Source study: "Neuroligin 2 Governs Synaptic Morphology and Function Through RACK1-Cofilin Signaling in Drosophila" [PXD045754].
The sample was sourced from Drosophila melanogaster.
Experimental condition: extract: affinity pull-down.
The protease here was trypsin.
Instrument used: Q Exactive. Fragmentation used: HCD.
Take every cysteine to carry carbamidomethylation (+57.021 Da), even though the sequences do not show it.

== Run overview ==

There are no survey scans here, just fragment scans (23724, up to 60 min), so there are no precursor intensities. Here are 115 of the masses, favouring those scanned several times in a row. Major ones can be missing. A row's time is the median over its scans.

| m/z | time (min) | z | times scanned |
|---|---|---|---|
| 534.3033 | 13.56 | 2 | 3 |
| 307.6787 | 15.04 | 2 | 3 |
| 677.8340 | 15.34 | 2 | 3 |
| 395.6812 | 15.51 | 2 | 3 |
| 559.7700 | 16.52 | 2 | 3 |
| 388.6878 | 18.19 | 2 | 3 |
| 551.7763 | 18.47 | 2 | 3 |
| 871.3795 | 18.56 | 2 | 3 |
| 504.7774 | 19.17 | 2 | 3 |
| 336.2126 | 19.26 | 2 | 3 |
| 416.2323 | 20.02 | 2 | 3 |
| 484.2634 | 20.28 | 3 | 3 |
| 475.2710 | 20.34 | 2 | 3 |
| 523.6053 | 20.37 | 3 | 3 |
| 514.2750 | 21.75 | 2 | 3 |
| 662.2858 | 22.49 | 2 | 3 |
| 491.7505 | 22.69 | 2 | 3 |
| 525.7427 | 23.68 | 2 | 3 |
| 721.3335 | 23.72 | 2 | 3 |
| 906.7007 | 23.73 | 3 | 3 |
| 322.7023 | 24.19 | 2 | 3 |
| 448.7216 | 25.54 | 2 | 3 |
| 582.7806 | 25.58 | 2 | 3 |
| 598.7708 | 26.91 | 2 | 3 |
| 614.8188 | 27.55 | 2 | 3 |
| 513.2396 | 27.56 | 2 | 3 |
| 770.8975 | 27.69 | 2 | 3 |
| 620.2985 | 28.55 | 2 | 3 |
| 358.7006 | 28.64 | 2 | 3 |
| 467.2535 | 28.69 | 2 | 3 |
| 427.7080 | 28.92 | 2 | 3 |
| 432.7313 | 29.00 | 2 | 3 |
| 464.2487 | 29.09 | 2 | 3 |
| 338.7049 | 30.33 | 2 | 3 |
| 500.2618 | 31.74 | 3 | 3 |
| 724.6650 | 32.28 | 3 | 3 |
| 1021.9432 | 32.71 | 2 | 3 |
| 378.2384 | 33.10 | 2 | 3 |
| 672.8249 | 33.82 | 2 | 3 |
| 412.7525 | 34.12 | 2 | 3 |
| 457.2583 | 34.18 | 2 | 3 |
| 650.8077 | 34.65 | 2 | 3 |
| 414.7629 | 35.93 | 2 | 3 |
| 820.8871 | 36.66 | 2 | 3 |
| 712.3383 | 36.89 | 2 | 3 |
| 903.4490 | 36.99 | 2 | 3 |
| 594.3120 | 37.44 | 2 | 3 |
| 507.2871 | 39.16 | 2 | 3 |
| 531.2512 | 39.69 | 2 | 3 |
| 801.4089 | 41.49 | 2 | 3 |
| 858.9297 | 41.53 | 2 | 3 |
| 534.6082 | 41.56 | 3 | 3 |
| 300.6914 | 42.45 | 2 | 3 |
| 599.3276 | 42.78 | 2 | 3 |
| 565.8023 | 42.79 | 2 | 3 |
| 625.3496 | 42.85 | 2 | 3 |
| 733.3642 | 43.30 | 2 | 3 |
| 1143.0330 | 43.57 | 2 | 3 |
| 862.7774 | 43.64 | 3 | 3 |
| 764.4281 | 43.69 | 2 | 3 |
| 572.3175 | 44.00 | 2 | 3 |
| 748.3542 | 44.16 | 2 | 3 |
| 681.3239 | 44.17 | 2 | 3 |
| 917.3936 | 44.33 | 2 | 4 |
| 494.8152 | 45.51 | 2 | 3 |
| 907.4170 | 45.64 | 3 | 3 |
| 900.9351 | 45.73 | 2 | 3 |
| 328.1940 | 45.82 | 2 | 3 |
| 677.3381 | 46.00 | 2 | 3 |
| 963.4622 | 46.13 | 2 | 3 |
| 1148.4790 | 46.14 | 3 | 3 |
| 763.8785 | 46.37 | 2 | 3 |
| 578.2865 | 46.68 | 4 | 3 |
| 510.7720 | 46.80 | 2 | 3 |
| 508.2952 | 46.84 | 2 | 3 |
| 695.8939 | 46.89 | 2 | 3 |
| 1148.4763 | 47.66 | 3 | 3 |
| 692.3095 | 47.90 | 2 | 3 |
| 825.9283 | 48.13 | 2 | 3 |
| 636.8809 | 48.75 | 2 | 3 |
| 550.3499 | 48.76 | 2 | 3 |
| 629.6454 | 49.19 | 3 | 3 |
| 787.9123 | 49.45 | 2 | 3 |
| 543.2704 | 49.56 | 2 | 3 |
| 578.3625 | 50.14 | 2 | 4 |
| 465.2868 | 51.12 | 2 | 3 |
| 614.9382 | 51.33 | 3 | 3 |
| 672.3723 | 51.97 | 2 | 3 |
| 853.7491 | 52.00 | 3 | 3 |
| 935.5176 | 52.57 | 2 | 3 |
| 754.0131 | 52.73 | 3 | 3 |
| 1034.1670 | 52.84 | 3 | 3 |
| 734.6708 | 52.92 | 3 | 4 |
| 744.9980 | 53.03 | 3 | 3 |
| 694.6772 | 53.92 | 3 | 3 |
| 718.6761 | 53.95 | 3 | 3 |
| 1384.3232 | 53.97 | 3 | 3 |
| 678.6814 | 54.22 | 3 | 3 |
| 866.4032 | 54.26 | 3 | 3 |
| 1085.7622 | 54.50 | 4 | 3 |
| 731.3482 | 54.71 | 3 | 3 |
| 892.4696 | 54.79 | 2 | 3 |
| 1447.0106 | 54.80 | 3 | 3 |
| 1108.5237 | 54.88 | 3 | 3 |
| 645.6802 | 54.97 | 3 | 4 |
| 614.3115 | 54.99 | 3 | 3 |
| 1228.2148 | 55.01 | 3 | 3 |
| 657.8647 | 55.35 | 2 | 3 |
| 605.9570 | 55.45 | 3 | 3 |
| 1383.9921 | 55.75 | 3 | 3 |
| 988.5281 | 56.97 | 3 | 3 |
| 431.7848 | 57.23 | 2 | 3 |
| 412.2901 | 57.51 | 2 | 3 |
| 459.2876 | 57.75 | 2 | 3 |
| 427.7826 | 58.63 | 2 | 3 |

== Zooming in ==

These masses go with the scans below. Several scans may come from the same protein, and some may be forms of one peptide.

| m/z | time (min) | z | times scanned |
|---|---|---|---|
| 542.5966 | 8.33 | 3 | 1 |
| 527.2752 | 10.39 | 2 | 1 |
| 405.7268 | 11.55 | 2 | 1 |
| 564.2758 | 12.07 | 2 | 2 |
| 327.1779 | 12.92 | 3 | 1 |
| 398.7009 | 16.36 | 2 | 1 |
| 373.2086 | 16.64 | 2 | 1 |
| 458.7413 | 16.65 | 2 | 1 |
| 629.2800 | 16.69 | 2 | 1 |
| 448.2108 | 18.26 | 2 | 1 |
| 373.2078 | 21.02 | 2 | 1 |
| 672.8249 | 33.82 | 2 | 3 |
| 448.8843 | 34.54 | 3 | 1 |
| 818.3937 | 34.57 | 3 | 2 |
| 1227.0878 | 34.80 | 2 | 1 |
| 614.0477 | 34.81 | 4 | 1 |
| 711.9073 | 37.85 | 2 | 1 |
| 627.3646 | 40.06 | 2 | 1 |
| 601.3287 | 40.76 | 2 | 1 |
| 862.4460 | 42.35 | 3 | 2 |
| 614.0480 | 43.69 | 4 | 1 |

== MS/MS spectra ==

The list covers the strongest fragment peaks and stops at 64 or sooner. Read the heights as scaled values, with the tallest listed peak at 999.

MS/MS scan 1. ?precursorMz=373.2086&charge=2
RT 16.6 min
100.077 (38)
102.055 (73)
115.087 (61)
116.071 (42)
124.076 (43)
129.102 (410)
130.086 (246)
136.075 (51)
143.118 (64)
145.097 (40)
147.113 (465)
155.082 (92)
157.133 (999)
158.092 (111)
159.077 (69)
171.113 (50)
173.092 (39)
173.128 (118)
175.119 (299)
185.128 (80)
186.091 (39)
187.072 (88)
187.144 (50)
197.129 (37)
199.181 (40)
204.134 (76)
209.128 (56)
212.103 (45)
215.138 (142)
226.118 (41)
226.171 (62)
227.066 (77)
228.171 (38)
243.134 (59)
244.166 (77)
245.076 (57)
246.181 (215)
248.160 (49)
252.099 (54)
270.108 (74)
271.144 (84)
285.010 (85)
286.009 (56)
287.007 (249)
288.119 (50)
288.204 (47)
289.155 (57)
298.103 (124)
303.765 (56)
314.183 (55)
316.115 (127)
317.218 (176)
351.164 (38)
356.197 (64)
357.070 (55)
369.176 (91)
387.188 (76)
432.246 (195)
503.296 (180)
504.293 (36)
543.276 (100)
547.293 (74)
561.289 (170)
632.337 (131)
Fragment ions: 147.113: y1+, 246.181: y2+, 317.218: y3+, 432.246: y4+, 561.289: y5+, 185.128: b2+, 129.102: y1-H2O+, 130.086: y1-NH3+, 228.171: y2-H2O+, 543.276: y5-H2O+, 157.133: a2+, 298.103: int EDA-H2O, 316.115: int EDA, 102.055: Imm-E
Proposed peptide: AIEDAVK
ID confidence: almost certain, 98%
Alternatives: none close
Protein: Neuroligin (Nlg2, Q6NR70)

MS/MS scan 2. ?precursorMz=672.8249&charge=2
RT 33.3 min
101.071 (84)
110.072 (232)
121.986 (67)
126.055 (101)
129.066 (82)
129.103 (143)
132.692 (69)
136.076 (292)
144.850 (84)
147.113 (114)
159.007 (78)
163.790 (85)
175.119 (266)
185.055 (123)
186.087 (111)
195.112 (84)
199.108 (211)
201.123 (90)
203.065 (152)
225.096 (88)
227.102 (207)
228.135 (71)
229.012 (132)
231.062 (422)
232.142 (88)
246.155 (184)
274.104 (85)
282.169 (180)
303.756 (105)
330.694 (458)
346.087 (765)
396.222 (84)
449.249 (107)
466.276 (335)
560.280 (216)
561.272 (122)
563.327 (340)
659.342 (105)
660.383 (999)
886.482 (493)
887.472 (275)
Fragment ions: 175.119: y1+, 466.276: y4+, 563.327: y5+, 660.383: y6+, 330.694: y6++, 886.482: y8+, 231.062: b2+, 346.087: b3+, 449.249: y4-NH3+, 203.065: a2+, 195.112: int PP, 199.108: int PE-CO, 227.102: int PE
Proposed peptide: DDDIPEPPPPPR
ID confidence: almost certain, 99%
Alternatives: none close
Protein: Neuroligin (Nlg2, Q6NR70)

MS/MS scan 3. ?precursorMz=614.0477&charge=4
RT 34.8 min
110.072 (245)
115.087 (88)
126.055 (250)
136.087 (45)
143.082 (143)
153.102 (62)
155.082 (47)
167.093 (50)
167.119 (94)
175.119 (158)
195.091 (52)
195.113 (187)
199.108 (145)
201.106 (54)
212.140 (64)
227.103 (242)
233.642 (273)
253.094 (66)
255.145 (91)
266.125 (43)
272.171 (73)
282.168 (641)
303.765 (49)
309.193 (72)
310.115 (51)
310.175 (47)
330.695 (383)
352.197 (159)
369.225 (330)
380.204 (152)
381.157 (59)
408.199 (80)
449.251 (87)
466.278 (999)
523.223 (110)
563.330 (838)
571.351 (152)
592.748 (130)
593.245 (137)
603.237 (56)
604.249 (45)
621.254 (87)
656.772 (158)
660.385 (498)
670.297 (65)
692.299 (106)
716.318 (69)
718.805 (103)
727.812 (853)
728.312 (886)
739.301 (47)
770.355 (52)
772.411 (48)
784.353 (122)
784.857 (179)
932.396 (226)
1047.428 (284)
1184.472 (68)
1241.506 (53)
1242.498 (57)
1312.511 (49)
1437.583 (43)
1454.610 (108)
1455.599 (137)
Relative to scan 2, the neutral mass is about 1108.53 Da heavier. The peaks in common include scan 2's y1+, y4+, y5+, y6+ and y6++. Shifted by that mass: scan 2's b3+ to 1454.610 (b14+ here).
Fragment ions: 175.119: y1+, 272.171: y2+, 369.225: y3+, 466.278: y4+, 233.642: y4++, 563.330: y5+, 282.168: y5++, 660.385: y6+, 330.695: y6++, 143.082: b2+, 408.199: b5+, 523.223: b6+, 739.301: b8+, 670.297: b13++, 1454.610: b14+, 727.812: b14++, 784.353: b15++, 255.145: y2-NH3+, 352.197: y3-NH3+, 449.251: y4-NH3+, 1437.583: b14-NH3+, 718.805: b14-H2O++, 115.087: a2+, 380.204: a5+, 167.119: int PP-CO, 195.113: int PP, 199.108: int PE-CO, 227.103: int PE, 253.094: int HD, 266.125: int AGH, 310.115: int GHD, 110.072: Imm-H, 728.312: b14++ iso1, 784.857: b15++ iso1
Proposed peptide: AAAGHDSEITRDDDIPEPPPPPR
ID confidence: almost certain, 99%
Alternatives: none close
Protein: Neuroligin (Nlg2, Q6NR70)

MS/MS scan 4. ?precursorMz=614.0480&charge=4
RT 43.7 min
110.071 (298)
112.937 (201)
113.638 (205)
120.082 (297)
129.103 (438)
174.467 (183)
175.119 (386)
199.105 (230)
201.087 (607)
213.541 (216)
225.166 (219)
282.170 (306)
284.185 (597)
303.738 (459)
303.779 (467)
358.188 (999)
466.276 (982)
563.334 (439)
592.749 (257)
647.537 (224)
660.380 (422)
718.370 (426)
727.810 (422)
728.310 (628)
Same precursor as scan 3, but 9 min later. The peaks in common include scan 3's b14++, y1+, y4+, y5+, y5++ and y6+.
Fragment ions: 175.119: y1+, 466.276: y4+, 563.334: y5+, 282.170: y5++, 660.380: y6+, 727.810: b14++, 110.071: Imm-H, 728.310: b14++ iso1
Proposed peptide: AAAGHDSEITRDDDIPEPPPPPR
ID confidence: about even, 60%
Alternatives: another sequence or form (about even, 40%)
Protein: Neuroligin (Nlg2, Q6NR70), if the peptide is right

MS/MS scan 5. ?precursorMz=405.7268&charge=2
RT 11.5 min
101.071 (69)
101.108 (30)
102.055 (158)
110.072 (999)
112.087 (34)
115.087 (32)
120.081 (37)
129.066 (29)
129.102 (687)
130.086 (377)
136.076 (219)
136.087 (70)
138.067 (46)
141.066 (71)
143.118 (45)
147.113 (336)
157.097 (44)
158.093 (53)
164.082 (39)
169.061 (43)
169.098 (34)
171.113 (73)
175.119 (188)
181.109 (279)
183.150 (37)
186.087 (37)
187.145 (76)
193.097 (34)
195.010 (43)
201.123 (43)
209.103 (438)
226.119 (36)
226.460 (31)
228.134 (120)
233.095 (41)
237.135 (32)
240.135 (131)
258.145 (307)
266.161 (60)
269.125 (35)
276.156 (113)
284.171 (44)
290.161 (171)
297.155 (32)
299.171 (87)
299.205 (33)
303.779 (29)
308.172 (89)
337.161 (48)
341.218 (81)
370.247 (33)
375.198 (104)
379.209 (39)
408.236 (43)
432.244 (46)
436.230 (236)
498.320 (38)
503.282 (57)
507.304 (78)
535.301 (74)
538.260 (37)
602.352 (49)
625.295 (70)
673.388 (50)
Fragment ions: 147.113: y1+, 276.156: y2+, 432.244: y4+, 503.282: y5+, 602.352: y6+, 673.388: y7+, 209.103: b2+, 308.172: b3+, 379.209: b4+, 436.230: b5+, 535.301: b6+, 129.102: y1-H2O+, 130.086: y1-NH3+, 258.145: y2-H2O+, 290.161: b3-H2O+, 181.109: a2+, 408.236: a5+, 507.304: a6+, 101.071: int AG-CO, 129.066: int AG, 143.118: int AV-CO, 157.097: int GV, 171.113: int AV, 228.134: int VAG, 299.171: int AVAG, 101.108: Imm-K, 102.055: Imm-E, 110.072: Imm-H
Proposed peptide: HAVAGVEK
ID confidence: almost certain, 99%
Alternatives: none close
Protein: Protein purity of essence (poe, Q9VLT5)

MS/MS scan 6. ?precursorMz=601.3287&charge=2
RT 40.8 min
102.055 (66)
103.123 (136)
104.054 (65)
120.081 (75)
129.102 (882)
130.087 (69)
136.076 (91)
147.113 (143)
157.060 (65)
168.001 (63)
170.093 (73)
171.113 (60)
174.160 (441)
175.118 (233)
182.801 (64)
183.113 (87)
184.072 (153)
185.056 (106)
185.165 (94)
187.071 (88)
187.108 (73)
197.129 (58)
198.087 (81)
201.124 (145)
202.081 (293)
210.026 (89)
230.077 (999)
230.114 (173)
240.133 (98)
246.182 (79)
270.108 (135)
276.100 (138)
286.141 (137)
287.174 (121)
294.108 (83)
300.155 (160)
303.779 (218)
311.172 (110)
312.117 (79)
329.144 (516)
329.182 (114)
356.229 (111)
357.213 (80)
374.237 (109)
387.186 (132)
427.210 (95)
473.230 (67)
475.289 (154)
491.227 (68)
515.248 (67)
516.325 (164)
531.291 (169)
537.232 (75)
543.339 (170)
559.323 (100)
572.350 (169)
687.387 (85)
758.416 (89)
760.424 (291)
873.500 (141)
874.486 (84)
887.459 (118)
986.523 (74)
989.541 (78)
Fragment ions: 147.113: y1+, 246.182: y2+, 374.237: y3+, 475.289: y4+, 760.424: y7+, 873.500: y8+, 230.077: b2+, 329.144: b3+, 129.102: y1-H2O+, 130.087: y1-NH3+, 356.229: y3-H2O+, 357.213: y3-NH3+, 312.117: b3-NH3+, 202.081: a2+, 286.141: int GEV, 300.155: int IGE, 311.172: int VTQ-H2O, 329.182: int VTQ, 387.186: int GEVT, 102.055: Imm-E
Proposed peptide: NDVIGEVTQVK
ID confidence: highly likely, 90%
Alternatives: none close
Protein: Trans-1,2-dihydrobenzene-1,2-diol dehydrogenase (BVRA, M9PE54)

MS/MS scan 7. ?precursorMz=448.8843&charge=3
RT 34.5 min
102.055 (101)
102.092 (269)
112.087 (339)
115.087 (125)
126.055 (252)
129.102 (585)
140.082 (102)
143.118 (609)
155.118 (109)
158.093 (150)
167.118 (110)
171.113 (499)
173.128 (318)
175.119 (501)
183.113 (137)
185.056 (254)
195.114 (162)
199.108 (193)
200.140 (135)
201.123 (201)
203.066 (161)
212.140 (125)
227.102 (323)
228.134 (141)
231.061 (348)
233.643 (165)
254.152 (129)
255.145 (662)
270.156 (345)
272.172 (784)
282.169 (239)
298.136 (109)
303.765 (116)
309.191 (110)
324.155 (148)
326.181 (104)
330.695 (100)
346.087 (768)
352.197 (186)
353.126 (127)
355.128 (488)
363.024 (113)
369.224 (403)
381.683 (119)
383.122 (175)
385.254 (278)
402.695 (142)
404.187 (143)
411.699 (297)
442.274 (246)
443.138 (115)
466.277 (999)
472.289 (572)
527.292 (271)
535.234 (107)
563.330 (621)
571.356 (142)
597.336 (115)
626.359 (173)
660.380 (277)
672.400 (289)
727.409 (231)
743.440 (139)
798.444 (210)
Same neutral mass as scan 2, in a different charge state. Recurring here: scan 2's b2+, b3+, y1+, y4+, y5+, y6+ and y6++.
Fragment ions: 175.119: y1+, 272.172: y2+, 369.224: y3+, 466.277: y4+, 233.643: y4++, 563.330: y5+, 282.169: y5++, 660.380: y6+, 330.695: y6++, 231.061: b2+, 346.087: b3+, 158.093: y1-NH3+, 255.145: y2-NH3+, 352.197: y3-NH3+, 203.066: a2+, 324.155: int PEP, 102.055: Imm-E, 112.087: Imm-R-NH3
Proposed peptide: DDDIPEPPPPPR
ID confidence: almost certain, 99%
Alternatives: none close
Protein: Neuroligin (Nlg2, Q6NR70)

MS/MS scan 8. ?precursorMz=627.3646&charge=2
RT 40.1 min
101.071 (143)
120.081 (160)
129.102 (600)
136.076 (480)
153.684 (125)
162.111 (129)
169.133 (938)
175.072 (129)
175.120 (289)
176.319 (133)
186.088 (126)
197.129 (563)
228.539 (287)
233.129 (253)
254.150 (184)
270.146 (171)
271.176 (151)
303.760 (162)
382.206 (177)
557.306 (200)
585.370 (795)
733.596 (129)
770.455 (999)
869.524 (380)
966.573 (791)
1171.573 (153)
Fragment ions: 175.120: y1+, 585.370: y5+, 770.455: y7+, 869.524: y8+, 966.573: y9+, 175.072: b2+, 270.146: b3-H2O+, 169.133: int PV-CO, 186.088: int GQ, 197.129: int PV, 254.150: int PVG, 101.071: Imm-Q
Proposed peptide: SSLPVGQPVLTR
ID confidence: almost certain, 99%
Alternatives: none close
Protein: Protein purity of essence (poe, Q9VLT5)

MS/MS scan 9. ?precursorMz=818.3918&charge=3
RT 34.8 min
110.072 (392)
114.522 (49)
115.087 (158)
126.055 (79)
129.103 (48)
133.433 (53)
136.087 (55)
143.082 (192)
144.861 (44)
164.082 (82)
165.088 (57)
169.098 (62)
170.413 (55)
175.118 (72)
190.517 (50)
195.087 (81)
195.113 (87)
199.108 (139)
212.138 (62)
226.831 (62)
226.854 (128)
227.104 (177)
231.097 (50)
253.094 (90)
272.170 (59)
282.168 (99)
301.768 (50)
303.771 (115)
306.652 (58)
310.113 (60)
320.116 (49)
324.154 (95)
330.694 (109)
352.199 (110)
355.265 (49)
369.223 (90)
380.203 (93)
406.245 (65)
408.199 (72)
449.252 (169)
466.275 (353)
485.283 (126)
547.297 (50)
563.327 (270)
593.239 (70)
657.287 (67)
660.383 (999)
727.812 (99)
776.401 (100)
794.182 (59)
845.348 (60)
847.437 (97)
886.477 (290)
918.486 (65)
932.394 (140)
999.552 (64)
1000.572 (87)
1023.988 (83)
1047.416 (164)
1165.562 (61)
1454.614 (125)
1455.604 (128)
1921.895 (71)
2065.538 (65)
Same neutral mass as scan 3, in a different charge state and at about the same time. The peaks in common include that scan's y1+, y2+, y3+, y4+, y5+, y5++, y6+ and y6++.
Fragment ions: 175.118: y1+, 272.170: y2+, 369.223: y3+, 466.275: y4+, 563.327: y5+, 282.168: y5++, 660.383: y6+, 330.694: y6++, 886.477: y8+, 999.552: y9+, 143.082: b2+, 408.199: b5+, 1454.614: b14+, 727.812: b14++, 352.199: y3-NH3+, 449.252: y4-NH3+, 115.087: a2+, 380.203: a5+, 195.087: int GH, 195.113: int PP, 199.108: int PE-CO, 227.104: int PE, 253.094: int HD, 310.113: int GHD, 324.154: int PEP, 110.072: Imm-H
Proposed peptide: AAAGHDSEITRDDDIPEPPPPPR
ID confidence: highly likely, 90%
Alternatives: none close
Protein: Neuroligin (Nlg2, Q6NR70)

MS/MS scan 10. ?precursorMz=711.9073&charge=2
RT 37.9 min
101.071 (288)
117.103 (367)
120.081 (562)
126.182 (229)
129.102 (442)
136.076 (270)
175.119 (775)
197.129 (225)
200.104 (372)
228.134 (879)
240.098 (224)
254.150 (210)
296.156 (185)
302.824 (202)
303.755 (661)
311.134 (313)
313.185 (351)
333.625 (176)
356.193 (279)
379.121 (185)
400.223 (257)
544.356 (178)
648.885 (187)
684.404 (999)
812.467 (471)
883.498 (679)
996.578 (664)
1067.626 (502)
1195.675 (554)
Fragment ions: 175.119: y1+, 684.404: y6+, 812.467: y7+, 883.498: y8+, 996.578: y9+, 1067.626: y10+, 1195.675: y11+, 228.134: b2+, 356.193: b3+, 400.223: y3-NH3+, 200.104: int QA, 313.185: int QAL, 101.071: Imm-Q
Proposed peptide: VQQALAQPAVLER
ID confidence: almost certain, 99%
Alternatives: none close
Protein: Glutathione synthetase (Gss2, Q86B44)

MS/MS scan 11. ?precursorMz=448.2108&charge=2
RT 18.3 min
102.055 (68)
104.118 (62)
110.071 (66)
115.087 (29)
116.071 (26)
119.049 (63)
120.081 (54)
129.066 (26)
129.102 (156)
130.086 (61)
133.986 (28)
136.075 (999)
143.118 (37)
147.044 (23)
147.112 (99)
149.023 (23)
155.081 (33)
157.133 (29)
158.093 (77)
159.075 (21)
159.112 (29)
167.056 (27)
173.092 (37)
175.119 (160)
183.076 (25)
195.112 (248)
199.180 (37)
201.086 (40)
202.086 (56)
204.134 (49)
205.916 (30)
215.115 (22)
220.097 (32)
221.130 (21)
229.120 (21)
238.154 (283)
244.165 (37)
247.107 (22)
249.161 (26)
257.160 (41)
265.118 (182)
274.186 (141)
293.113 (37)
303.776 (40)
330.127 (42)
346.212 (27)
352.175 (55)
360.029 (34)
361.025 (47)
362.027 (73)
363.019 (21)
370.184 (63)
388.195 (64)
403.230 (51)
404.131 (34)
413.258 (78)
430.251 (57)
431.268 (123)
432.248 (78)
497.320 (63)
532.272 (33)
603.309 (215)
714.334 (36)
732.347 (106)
Fragment ions: 175.119: y1+, 274.186: y2+, 403.230: y3+, 532.272: y4+, 603.309: y5+, 732.347: y6+, 293.113: b2+, 158.093: y1-NH3+, 257.160: y2-NH3+, 714.334: y6-H2O+, 265.118: a2+, 173.092: int EA-CO, 183.076: int EA-H2O, 201.086: int EA, 229.120: int EV, 330.127: int EAE, 102.055: Imm-E, 136.075: Imm-Y
Proposed peptide: YEAEEVR
ID confidence: almost certain, 99%
Alternatives: none close
Protein: Trans-1,2-dihydrobenzene-1,2-diol dehydrogenase (BVRA, M9PE54)

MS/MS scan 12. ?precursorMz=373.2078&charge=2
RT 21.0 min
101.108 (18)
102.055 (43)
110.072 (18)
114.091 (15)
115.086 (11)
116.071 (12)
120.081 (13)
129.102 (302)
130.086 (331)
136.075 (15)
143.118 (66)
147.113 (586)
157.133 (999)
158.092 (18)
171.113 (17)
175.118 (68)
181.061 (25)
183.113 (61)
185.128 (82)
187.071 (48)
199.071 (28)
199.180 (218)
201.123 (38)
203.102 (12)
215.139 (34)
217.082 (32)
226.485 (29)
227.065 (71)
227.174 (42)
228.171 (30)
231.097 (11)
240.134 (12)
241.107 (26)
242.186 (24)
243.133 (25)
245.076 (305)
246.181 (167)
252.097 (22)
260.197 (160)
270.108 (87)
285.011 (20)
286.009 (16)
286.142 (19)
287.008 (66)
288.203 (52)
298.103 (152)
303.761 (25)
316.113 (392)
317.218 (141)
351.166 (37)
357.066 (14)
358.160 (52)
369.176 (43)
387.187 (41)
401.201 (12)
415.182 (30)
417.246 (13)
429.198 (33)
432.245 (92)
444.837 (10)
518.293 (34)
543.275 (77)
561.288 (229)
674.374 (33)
The same precursor as scan 1, but 4 min later. Recurring here: scan 1's b2+, y1+, y2+, y3+, y4+ and y5+.
Fragment ions: 147.113: y1+, 246.181: y2+, 317.218: y3+, 432.245: y4+, 561.288: y5+, 674.374: y6+, 185.128: b2+, 429.198: b4+, 129.102: y1-H2O+, 130.086: y1-NH3+, 228.171: y2-H2O+, 543.275: y5-H2O+, 157.133: a2+, 401.201: a4+, 143.118: int AV-CO, 171.113: int AV, 187.071: int DA, 215.139: int IE-CO, 217.082: int ED-CO, 227.065: int ED-H2O, 243.133: int IE, 245.076: int ED, 286.142: int DAV, 298.103: int EDA-H2O, 316.113: int EDA, 358.160: int IED, 415.182: int EDAV, 101.108: Imm-K, 102.055: Imm-E
Proposed peptide: AIEDAVK
ID confidence: almost certain, 99%
Alternatives: none close
Protein: Neuroligin (Nlg2, Q6NR70)

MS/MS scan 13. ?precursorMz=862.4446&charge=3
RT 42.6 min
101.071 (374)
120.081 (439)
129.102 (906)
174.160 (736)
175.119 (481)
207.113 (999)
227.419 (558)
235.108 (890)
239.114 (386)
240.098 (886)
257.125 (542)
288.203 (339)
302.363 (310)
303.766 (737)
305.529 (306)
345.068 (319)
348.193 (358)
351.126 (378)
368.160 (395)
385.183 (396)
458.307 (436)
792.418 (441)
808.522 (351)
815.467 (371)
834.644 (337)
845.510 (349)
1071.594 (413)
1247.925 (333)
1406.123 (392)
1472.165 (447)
Fragment ions: 175.119: y1+, 288.203: y2+, 458.307: y4+, 815.467: y7+, 1071.594: y9+, 792.418: y13++, 235.108: b2+, 348.193: b3+, 207.113: a2+, 385.183: int QQQ, 101.071: Imm-Q, 120.081: Imm-F
Proposed peptide: SFLAAQQQQQQQQQQQQTGILR
ID confidence: highly likely, 90%
Alternatives: none close
Protein: Neuroligin (Nlg2, Q6NR70)

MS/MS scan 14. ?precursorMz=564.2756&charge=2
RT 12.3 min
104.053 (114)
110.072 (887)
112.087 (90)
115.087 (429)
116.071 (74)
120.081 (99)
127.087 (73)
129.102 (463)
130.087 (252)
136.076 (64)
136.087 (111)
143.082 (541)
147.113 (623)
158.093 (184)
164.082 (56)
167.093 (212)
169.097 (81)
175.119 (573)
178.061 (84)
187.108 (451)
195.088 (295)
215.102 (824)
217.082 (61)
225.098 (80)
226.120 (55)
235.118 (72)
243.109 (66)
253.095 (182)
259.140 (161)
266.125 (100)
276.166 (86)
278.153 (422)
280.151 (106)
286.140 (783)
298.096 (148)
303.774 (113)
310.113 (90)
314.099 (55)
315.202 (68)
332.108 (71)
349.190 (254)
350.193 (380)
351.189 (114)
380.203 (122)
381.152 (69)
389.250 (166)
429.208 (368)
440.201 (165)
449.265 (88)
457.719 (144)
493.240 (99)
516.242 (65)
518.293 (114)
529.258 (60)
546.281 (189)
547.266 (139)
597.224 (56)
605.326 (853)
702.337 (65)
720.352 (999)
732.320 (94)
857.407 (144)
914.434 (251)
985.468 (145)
Fragment ions: 175.119: y1+, 276.166: y2+, 389.250: y3+, 518.293: y4+, 605.326: y5+, 720.352: y6+, 857.407: y7+, 429.208: y7++, 914.434: y8+, 457.719: y8++, 985.468: y9+, 493.240: y9++, 143.082: b2+, 158.093: y1-NH3+, 259.140: y2-NH3+, 702.337: y6-H2O+, 115.087: a2+, 167.093: int GH-CO, 195.088: int GH, 217.082: int SE, 225.098: int HD-CO, 253.095: int HD, 266.125: int AGH, 310.113: int GHD, 314.099: int DSE-H2O, 332.108: int DSE, 381.152: int AGHD, 110.072: Imm-H, 112.087: Imm-R-NH3
Proposed peptide: AAAGHDSEITR
ID confidence: almost certain, 99%
Alternatives: none close
Protein: Neuroligin (Nlg2, Q6NR70)

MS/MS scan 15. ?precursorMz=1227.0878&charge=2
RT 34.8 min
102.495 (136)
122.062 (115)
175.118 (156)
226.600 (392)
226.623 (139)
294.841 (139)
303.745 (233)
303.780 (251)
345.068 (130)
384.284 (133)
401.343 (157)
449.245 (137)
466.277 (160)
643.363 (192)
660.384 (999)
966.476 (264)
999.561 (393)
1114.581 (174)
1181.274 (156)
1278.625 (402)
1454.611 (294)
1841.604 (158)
Same neutral mass as scan 3, at another charge and at about the same time. The peaks in common include scan 3's b14+, y1+, y4+ and y6+.
Fragment ions: 175.118: y1+, 466.277: y4+, 660.384: y6+, 999.561: y9+, 1114.581: y10+, 1454.611: b14+, 449.245: y4-NH3+, 643.363: y6-NH3+
Proposed peptide: AAAGHDSEITRDDDIPEPPPPPR
ID confidence: about even, 60%
Alternatives: another sequence or form (about even, 40%)
Protein: Neuroligin (Nlg2, Q6NR70), if the peptide is right

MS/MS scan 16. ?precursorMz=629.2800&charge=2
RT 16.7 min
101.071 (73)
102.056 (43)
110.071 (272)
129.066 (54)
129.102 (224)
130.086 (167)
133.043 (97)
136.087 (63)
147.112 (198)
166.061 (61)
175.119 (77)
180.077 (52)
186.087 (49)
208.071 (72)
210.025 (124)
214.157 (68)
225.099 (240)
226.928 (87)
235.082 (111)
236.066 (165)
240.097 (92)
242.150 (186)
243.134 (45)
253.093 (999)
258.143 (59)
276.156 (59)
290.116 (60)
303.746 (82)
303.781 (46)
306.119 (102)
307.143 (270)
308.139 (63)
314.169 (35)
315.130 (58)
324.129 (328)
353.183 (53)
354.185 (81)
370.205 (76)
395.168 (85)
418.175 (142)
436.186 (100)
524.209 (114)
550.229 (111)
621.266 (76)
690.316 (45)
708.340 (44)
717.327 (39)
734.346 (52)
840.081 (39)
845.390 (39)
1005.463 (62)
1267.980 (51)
Fragment ions: 147.112: y1+, 307.143: y2+, 436.186: y3+, 550.229: y4+, 621.266: y5+, 734.346: y6+, 1005.463: y9+, 253.093: b2+, 324.129: b3+, 395.168: b4+, 524.209: b5+, 129.102: y1-H2O+, 130.086: y1-NH3+, 290.116: y2-NH3+, 418.175: y3-H2O+, 717.327: y6-NH3+, 235.082: b2-H2O+, 306.119: b3-H2O+, 690.316: b7-H2O+, 225.099: a2+, 186.087: int AN, 243.134: int EL, 314.169: int AEL, 315.130: int ANE, 102.056: Imm-E, 110.071: Imm-H, 133.043: Imm-C(cam)
Proposed peptide: DHAAELANECK
ID confidence: almost certain, 99%
Alternatives: none close
Protein: General odorant-binding protein 19d (Obp19d, P54192)

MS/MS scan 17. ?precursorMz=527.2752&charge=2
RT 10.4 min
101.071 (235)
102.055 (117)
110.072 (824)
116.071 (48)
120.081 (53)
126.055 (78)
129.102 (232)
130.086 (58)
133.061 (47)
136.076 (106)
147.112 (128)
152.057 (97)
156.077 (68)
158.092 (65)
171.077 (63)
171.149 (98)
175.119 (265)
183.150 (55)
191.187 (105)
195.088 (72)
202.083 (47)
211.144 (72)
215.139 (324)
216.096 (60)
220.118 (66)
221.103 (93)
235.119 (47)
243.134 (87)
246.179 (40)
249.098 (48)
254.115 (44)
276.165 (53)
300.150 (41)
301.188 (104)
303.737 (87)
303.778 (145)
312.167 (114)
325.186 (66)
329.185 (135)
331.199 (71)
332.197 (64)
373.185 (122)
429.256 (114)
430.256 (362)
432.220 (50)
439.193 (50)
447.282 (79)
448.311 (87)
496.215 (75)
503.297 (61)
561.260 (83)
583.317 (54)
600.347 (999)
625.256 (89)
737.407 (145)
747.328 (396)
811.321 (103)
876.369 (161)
Fragment ions: 175.119: y1+, 276.165: y2+, 503.297: y4+, 600.347: y5+, 737.407: y6+, 158.092: y1-NH3+, 373.185: y3-NH3+, 583.317: y5-NH3+, 171.077: b2-H2O+, 325.186: int PIN, 329.185: int INT, 101.071: Imm-Q, 110.072: Imm-H
Proposed peptide: TSQHPINTR
ID confidence: highly likely, 90%
Alternatives: none close
Protein: Neuroligin 4, isoform F (Nlg4, A0A6H2EDS1)

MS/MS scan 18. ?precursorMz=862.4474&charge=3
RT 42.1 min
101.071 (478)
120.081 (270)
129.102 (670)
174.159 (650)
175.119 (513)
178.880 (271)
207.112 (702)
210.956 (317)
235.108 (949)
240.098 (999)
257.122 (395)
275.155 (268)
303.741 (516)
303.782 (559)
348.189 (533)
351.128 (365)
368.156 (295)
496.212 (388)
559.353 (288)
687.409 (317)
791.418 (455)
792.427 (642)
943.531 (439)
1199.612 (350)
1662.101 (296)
Same precursor as scan 13. Recurring here: scan 13's b2+, b3+, y1+ and y13++.
Fragment ions: 175.119: y1+, 559.353: y5+, 687.409: y6+, 943.531: y8+, 792.427: y13++, 235.108: b2+, 348.189: b3+, 207.112: a2+, 101.071: Imm-Q, 120.081: Imm-F
Proposed peptide: SFLAAQQQQQQQQQQQQTGILR
ID confidence: highly likely, 90%
Alternatives: none close
Protein: Neuroligin (Nlg2, Q6NR70)

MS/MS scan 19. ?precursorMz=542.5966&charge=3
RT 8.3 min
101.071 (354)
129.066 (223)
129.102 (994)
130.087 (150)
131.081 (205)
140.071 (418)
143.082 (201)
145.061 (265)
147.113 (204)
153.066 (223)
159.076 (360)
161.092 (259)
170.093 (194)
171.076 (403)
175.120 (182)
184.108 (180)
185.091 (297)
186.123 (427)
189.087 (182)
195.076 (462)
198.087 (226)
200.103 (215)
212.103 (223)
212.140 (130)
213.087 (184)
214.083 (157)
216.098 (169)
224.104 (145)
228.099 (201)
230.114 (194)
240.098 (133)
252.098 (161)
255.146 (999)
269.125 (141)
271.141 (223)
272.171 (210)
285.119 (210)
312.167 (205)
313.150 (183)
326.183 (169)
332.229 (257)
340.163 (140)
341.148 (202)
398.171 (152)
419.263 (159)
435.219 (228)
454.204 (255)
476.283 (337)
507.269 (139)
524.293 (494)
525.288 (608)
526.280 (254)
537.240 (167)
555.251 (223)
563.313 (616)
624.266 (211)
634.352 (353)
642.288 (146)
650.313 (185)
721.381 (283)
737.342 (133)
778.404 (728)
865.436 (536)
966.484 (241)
Fragment ions: 147.113: y1+, 332.229: y3+, 419.263: y4+, 476.283: y5+, 563.313: y6+, 634.352: y7+, 721.381: y8+, 778.404: y9+, 865.436: y10+, 966.484: y11+, 230.114: b2+, 129.102: y1-H2O+, 130.087: y1-NH3+, 212.103: b2-H2O+, 213.087: b2-NH3+, 269.125: b3-H2O+, 340.163: b4-H2O+, 341.148: b4-NH3+, 398.171: b5-NH3+, 454.204: b6-H2O+, 555.251: b7-H2O+, 642.288: b8-H2O+, 101.071: a1+, 198.087: int GGT-H2O, 216.098: int GGT
Proposed peptide: QTGAGGTSTSGSASGSGKK
ID confidence: almost certain, 99%
Alternatives: none close
Protein: Neuroligin (Nlg2, Q6NR70)

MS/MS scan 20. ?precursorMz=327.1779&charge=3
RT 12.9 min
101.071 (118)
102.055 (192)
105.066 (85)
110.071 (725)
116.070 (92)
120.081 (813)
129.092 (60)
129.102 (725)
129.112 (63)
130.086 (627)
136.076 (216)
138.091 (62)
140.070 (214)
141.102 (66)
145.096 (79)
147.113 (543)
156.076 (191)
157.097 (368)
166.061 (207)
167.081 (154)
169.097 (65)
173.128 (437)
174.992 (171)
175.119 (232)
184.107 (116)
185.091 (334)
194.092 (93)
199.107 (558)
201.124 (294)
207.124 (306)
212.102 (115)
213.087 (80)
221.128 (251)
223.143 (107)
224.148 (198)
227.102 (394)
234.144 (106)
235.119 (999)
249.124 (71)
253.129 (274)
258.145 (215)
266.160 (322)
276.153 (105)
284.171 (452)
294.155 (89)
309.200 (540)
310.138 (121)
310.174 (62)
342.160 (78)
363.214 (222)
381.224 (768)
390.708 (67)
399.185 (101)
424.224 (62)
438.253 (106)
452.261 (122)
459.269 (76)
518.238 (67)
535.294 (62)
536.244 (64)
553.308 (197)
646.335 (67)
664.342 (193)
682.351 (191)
Fragment ions: 147.113: y1+, 284.171: y2+, 381.224: y3+, 452.261: y4+, 553.308: y5+, 682.351: y6+, 201.124: b2+, 129.102: y1-H2O+, 130.086: y1-NH3+, 266.160: y2-H2O+, 363.214: y3-H2O+, 535.294: y5-H2O+, 664.342: y6-H2O+, 173.128: a2+, 399.185: int PETA, 102.055: Imm-E, 110.071: Imm-H
Proposed peptide: ISPETAPHK
ID confidence: almost certain, 99%
Alternatives: none close
Protein: Ferrochelatase, mitochondrial (FeCh, Q9V9S8)

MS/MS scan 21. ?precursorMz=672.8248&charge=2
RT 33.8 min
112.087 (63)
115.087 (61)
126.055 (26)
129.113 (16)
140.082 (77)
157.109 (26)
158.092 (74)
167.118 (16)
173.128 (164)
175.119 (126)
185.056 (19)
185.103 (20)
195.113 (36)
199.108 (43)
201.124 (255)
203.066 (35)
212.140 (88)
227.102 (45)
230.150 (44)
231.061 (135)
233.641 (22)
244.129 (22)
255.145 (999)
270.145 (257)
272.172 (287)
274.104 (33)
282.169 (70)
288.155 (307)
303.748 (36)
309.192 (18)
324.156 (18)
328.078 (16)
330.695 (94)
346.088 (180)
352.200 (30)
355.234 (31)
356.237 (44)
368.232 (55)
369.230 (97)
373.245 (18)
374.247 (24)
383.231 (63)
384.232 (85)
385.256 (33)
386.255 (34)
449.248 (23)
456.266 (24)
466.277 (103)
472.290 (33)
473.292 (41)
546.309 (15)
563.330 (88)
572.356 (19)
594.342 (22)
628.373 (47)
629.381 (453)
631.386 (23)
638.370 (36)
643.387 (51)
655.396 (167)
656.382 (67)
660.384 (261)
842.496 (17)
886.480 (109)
Same precursor as scan 2. The peaks in common include scan 2's b2+, b3+, y1+, y4+, y5+, y6+, y6++ and y8+.
Fragment ions: 175.119: y1+, 272.172: y2+, 466.277: y4+, 563.330: y5+, 660.384: y6+, 330.695: y6++, 886.480: y8+, 231.061: b2+, 346.088: b3+, 157.109: y1-H2O+, 158.092: y1-NH3+, 255.145: y2-NH3+, 352.200: y3-NH3+, 449.248: y4-NH3+, 546.309: y5-NH3+, 328.078: b3-H2O+, 203.066: a2+, 167.118: int PP-CO, 195.113: int PP, 199.108: int PE-CO, 227.102: int PE, 324.156: int PEP, 112.087: Imm-R-NH3, 129.113: Imm-R
Proposed peptide: DDDIPEPPPPPR
ID confidence: almost certain, 99%
Alternatives: none close
Protein: Neuroligin (Nlg2, Q6NR70)

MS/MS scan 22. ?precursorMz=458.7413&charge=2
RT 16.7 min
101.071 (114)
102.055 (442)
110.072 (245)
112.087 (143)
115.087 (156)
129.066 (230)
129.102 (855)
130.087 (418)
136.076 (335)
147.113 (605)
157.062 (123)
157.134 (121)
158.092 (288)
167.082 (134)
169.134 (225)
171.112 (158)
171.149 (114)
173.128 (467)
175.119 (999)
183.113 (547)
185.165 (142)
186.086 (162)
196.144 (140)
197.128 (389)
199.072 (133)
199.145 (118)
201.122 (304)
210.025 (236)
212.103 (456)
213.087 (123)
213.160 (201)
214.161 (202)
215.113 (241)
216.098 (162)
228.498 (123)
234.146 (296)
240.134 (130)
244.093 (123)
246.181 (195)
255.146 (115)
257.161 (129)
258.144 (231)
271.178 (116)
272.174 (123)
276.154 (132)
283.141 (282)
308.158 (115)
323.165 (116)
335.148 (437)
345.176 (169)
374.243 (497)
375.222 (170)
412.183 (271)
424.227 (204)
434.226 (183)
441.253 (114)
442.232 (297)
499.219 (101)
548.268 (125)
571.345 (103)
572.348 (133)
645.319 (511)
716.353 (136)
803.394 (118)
Fragment ions: 147.113: y1+, 234.146: y2+, 434.226: y4+, 548.268: y5+, 645.319: y6+, 323.165: y6++, 716.353: y7+, 803.394: y8+, 201.122: b2+, 129.102: y1-H2O+, 130.087: y1-NH3+, 345.176: y3-H2O+, 183.113: b2-H2O+, 173.128: a2+, 283.141: int APN, 412.183: int PNAE, 102.055: Imm-E
Proposed peptide: LSAPNAESK
ID confidence: almost certain, 99%
Alternatives: none close
Protein: Sarcolemmal membrane-associated protein (CG17494-RB, B5RJH6)

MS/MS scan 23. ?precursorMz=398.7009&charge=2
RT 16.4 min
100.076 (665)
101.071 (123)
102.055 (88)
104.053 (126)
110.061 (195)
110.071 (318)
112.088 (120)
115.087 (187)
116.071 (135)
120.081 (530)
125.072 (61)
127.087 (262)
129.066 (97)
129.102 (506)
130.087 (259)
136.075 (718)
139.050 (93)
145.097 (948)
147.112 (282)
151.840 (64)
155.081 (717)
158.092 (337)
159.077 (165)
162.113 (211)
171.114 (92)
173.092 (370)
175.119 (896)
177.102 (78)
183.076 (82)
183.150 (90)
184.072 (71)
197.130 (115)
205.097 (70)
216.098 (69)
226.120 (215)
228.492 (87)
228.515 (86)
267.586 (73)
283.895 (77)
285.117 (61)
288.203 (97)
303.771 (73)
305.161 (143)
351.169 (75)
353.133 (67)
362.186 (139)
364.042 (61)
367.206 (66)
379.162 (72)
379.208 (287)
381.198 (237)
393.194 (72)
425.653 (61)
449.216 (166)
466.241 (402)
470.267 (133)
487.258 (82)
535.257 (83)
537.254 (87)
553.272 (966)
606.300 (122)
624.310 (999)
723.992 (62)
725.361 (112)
Fragment ions: 175.119: y1+, 379.208: y3+, 466.241: y4+, 553.272: y5+, 624.310: y6+, 725.361: y7+, 173.092: b2+, 158.092: y1-NH3+, 305.161: y2-NH3+, 362.186: y3-NH3+, 449.216: y4-NH3+, 535.257: y5-H2O+, 606.300: y6-H2O+, 155.081: b2-H2O+, 226.120: b3-H2O+, 145.097: a2+, 159.077: int AS, 177.102: int GF-CO, 205.097: int GF, 379.162: int SSGF, 112.088: Imm-R-NH3, 120.081: Imm-F
Proposed peptide: ATASSGFR
ID confidence: almost certain, 99%
Alternatives: none close
Protein: Uninflatable, isoform C (uif, E1JHA6)

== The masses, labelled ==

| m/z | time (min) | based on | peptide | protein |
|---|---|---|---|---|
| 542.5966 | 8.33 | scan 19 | QTGAGGTSTSGSASGSGKK | Nlg2 |
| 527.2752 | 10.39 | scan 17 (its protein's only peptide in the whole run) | TSQHPINTR | Nlg4 (rests on one peptide) |
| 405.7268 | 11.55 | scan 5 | HAVAGVEK | poe |
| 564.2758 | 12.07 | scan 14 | AAAGHDSEITR | Nlg2 |
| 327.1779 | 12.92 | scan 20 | ISPETAPHK | FeCh |
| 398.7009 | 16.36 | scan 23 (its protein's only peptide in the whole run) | ATASSGFR | uif (rests on one peptide) |
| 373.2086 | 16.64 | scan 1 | AIEDAVK | Nlg2 |
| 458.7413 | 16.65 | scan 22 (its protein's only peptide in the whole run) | LSAPNAESK | Sarcolemmal membrane-associated protein (B5RJH6) (rests on one peptide) |
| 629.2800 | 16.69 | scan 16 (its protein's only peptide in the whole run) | DHAAELANECK | Obp19d (rests on one peptide) |
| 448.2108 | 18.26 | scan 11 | YEAEEVR | BVRA |
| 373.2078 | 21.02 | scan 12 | AIEDAVK | Nlg2 |
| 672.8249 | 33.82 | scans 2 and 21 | DDDIPEPPPPPR | Nlg2 |
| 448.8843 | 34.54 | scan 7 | DDDIPEPPPPPR | Nlg2 |
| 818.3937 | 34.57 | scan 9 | AAAGHDSEITRDDDIPEPPPPPR | Nlg2 |
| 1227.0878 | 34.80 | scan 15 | AAAGHDSEITRDDDIPEPPPPPR (uncertain) | Nlg2, if the peptide is right |
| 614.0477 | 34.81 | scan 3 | AAAGHDSEITRDDDIPEPPPPPR | Nlg2 |
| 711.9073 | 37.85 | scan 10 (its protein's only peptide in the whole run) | VQQALAQPAVLER | Gss2 (rests on one peptide) |
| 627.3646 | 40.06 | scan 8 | SSLPVGQPVLTR | poe |
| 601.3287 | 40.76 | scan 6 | NDVIGEVTQVK | BVRA |
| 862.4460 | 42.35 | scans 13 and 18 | SFLAAQQQQQQQQQQQQTGILR | Nlg2 |
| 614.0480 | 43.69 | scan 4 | AAAGHDSEITRDDDIPEPPPPPR (uncertain) | Nlg2, if the peptide is right |

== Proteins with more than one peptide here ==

- Scans 1, 2, 3, 7, 9, 12, 13, 14, 18, 19 and 21: 6 peptides of Neuroligin (Nlg2, Q6NR70). These scans cover residues 1169-1239 of its 1248 residues. Scans 4 and 15 may belong here too.
- Scans 5 and 8: 2 peptides of Protein purity of essence (poe, Q9VLT5). These scans cover residues 1893-1904 and 2349-2356 of its 5322 residues.
- Scans 6 and 11: 2 peptides of Trans-1,2-dihydrobenzene-1,2-diol dehydrogenase (BVRA, M9PE54). These scans cover residues 147-157 and 293-299 of its 337 residues.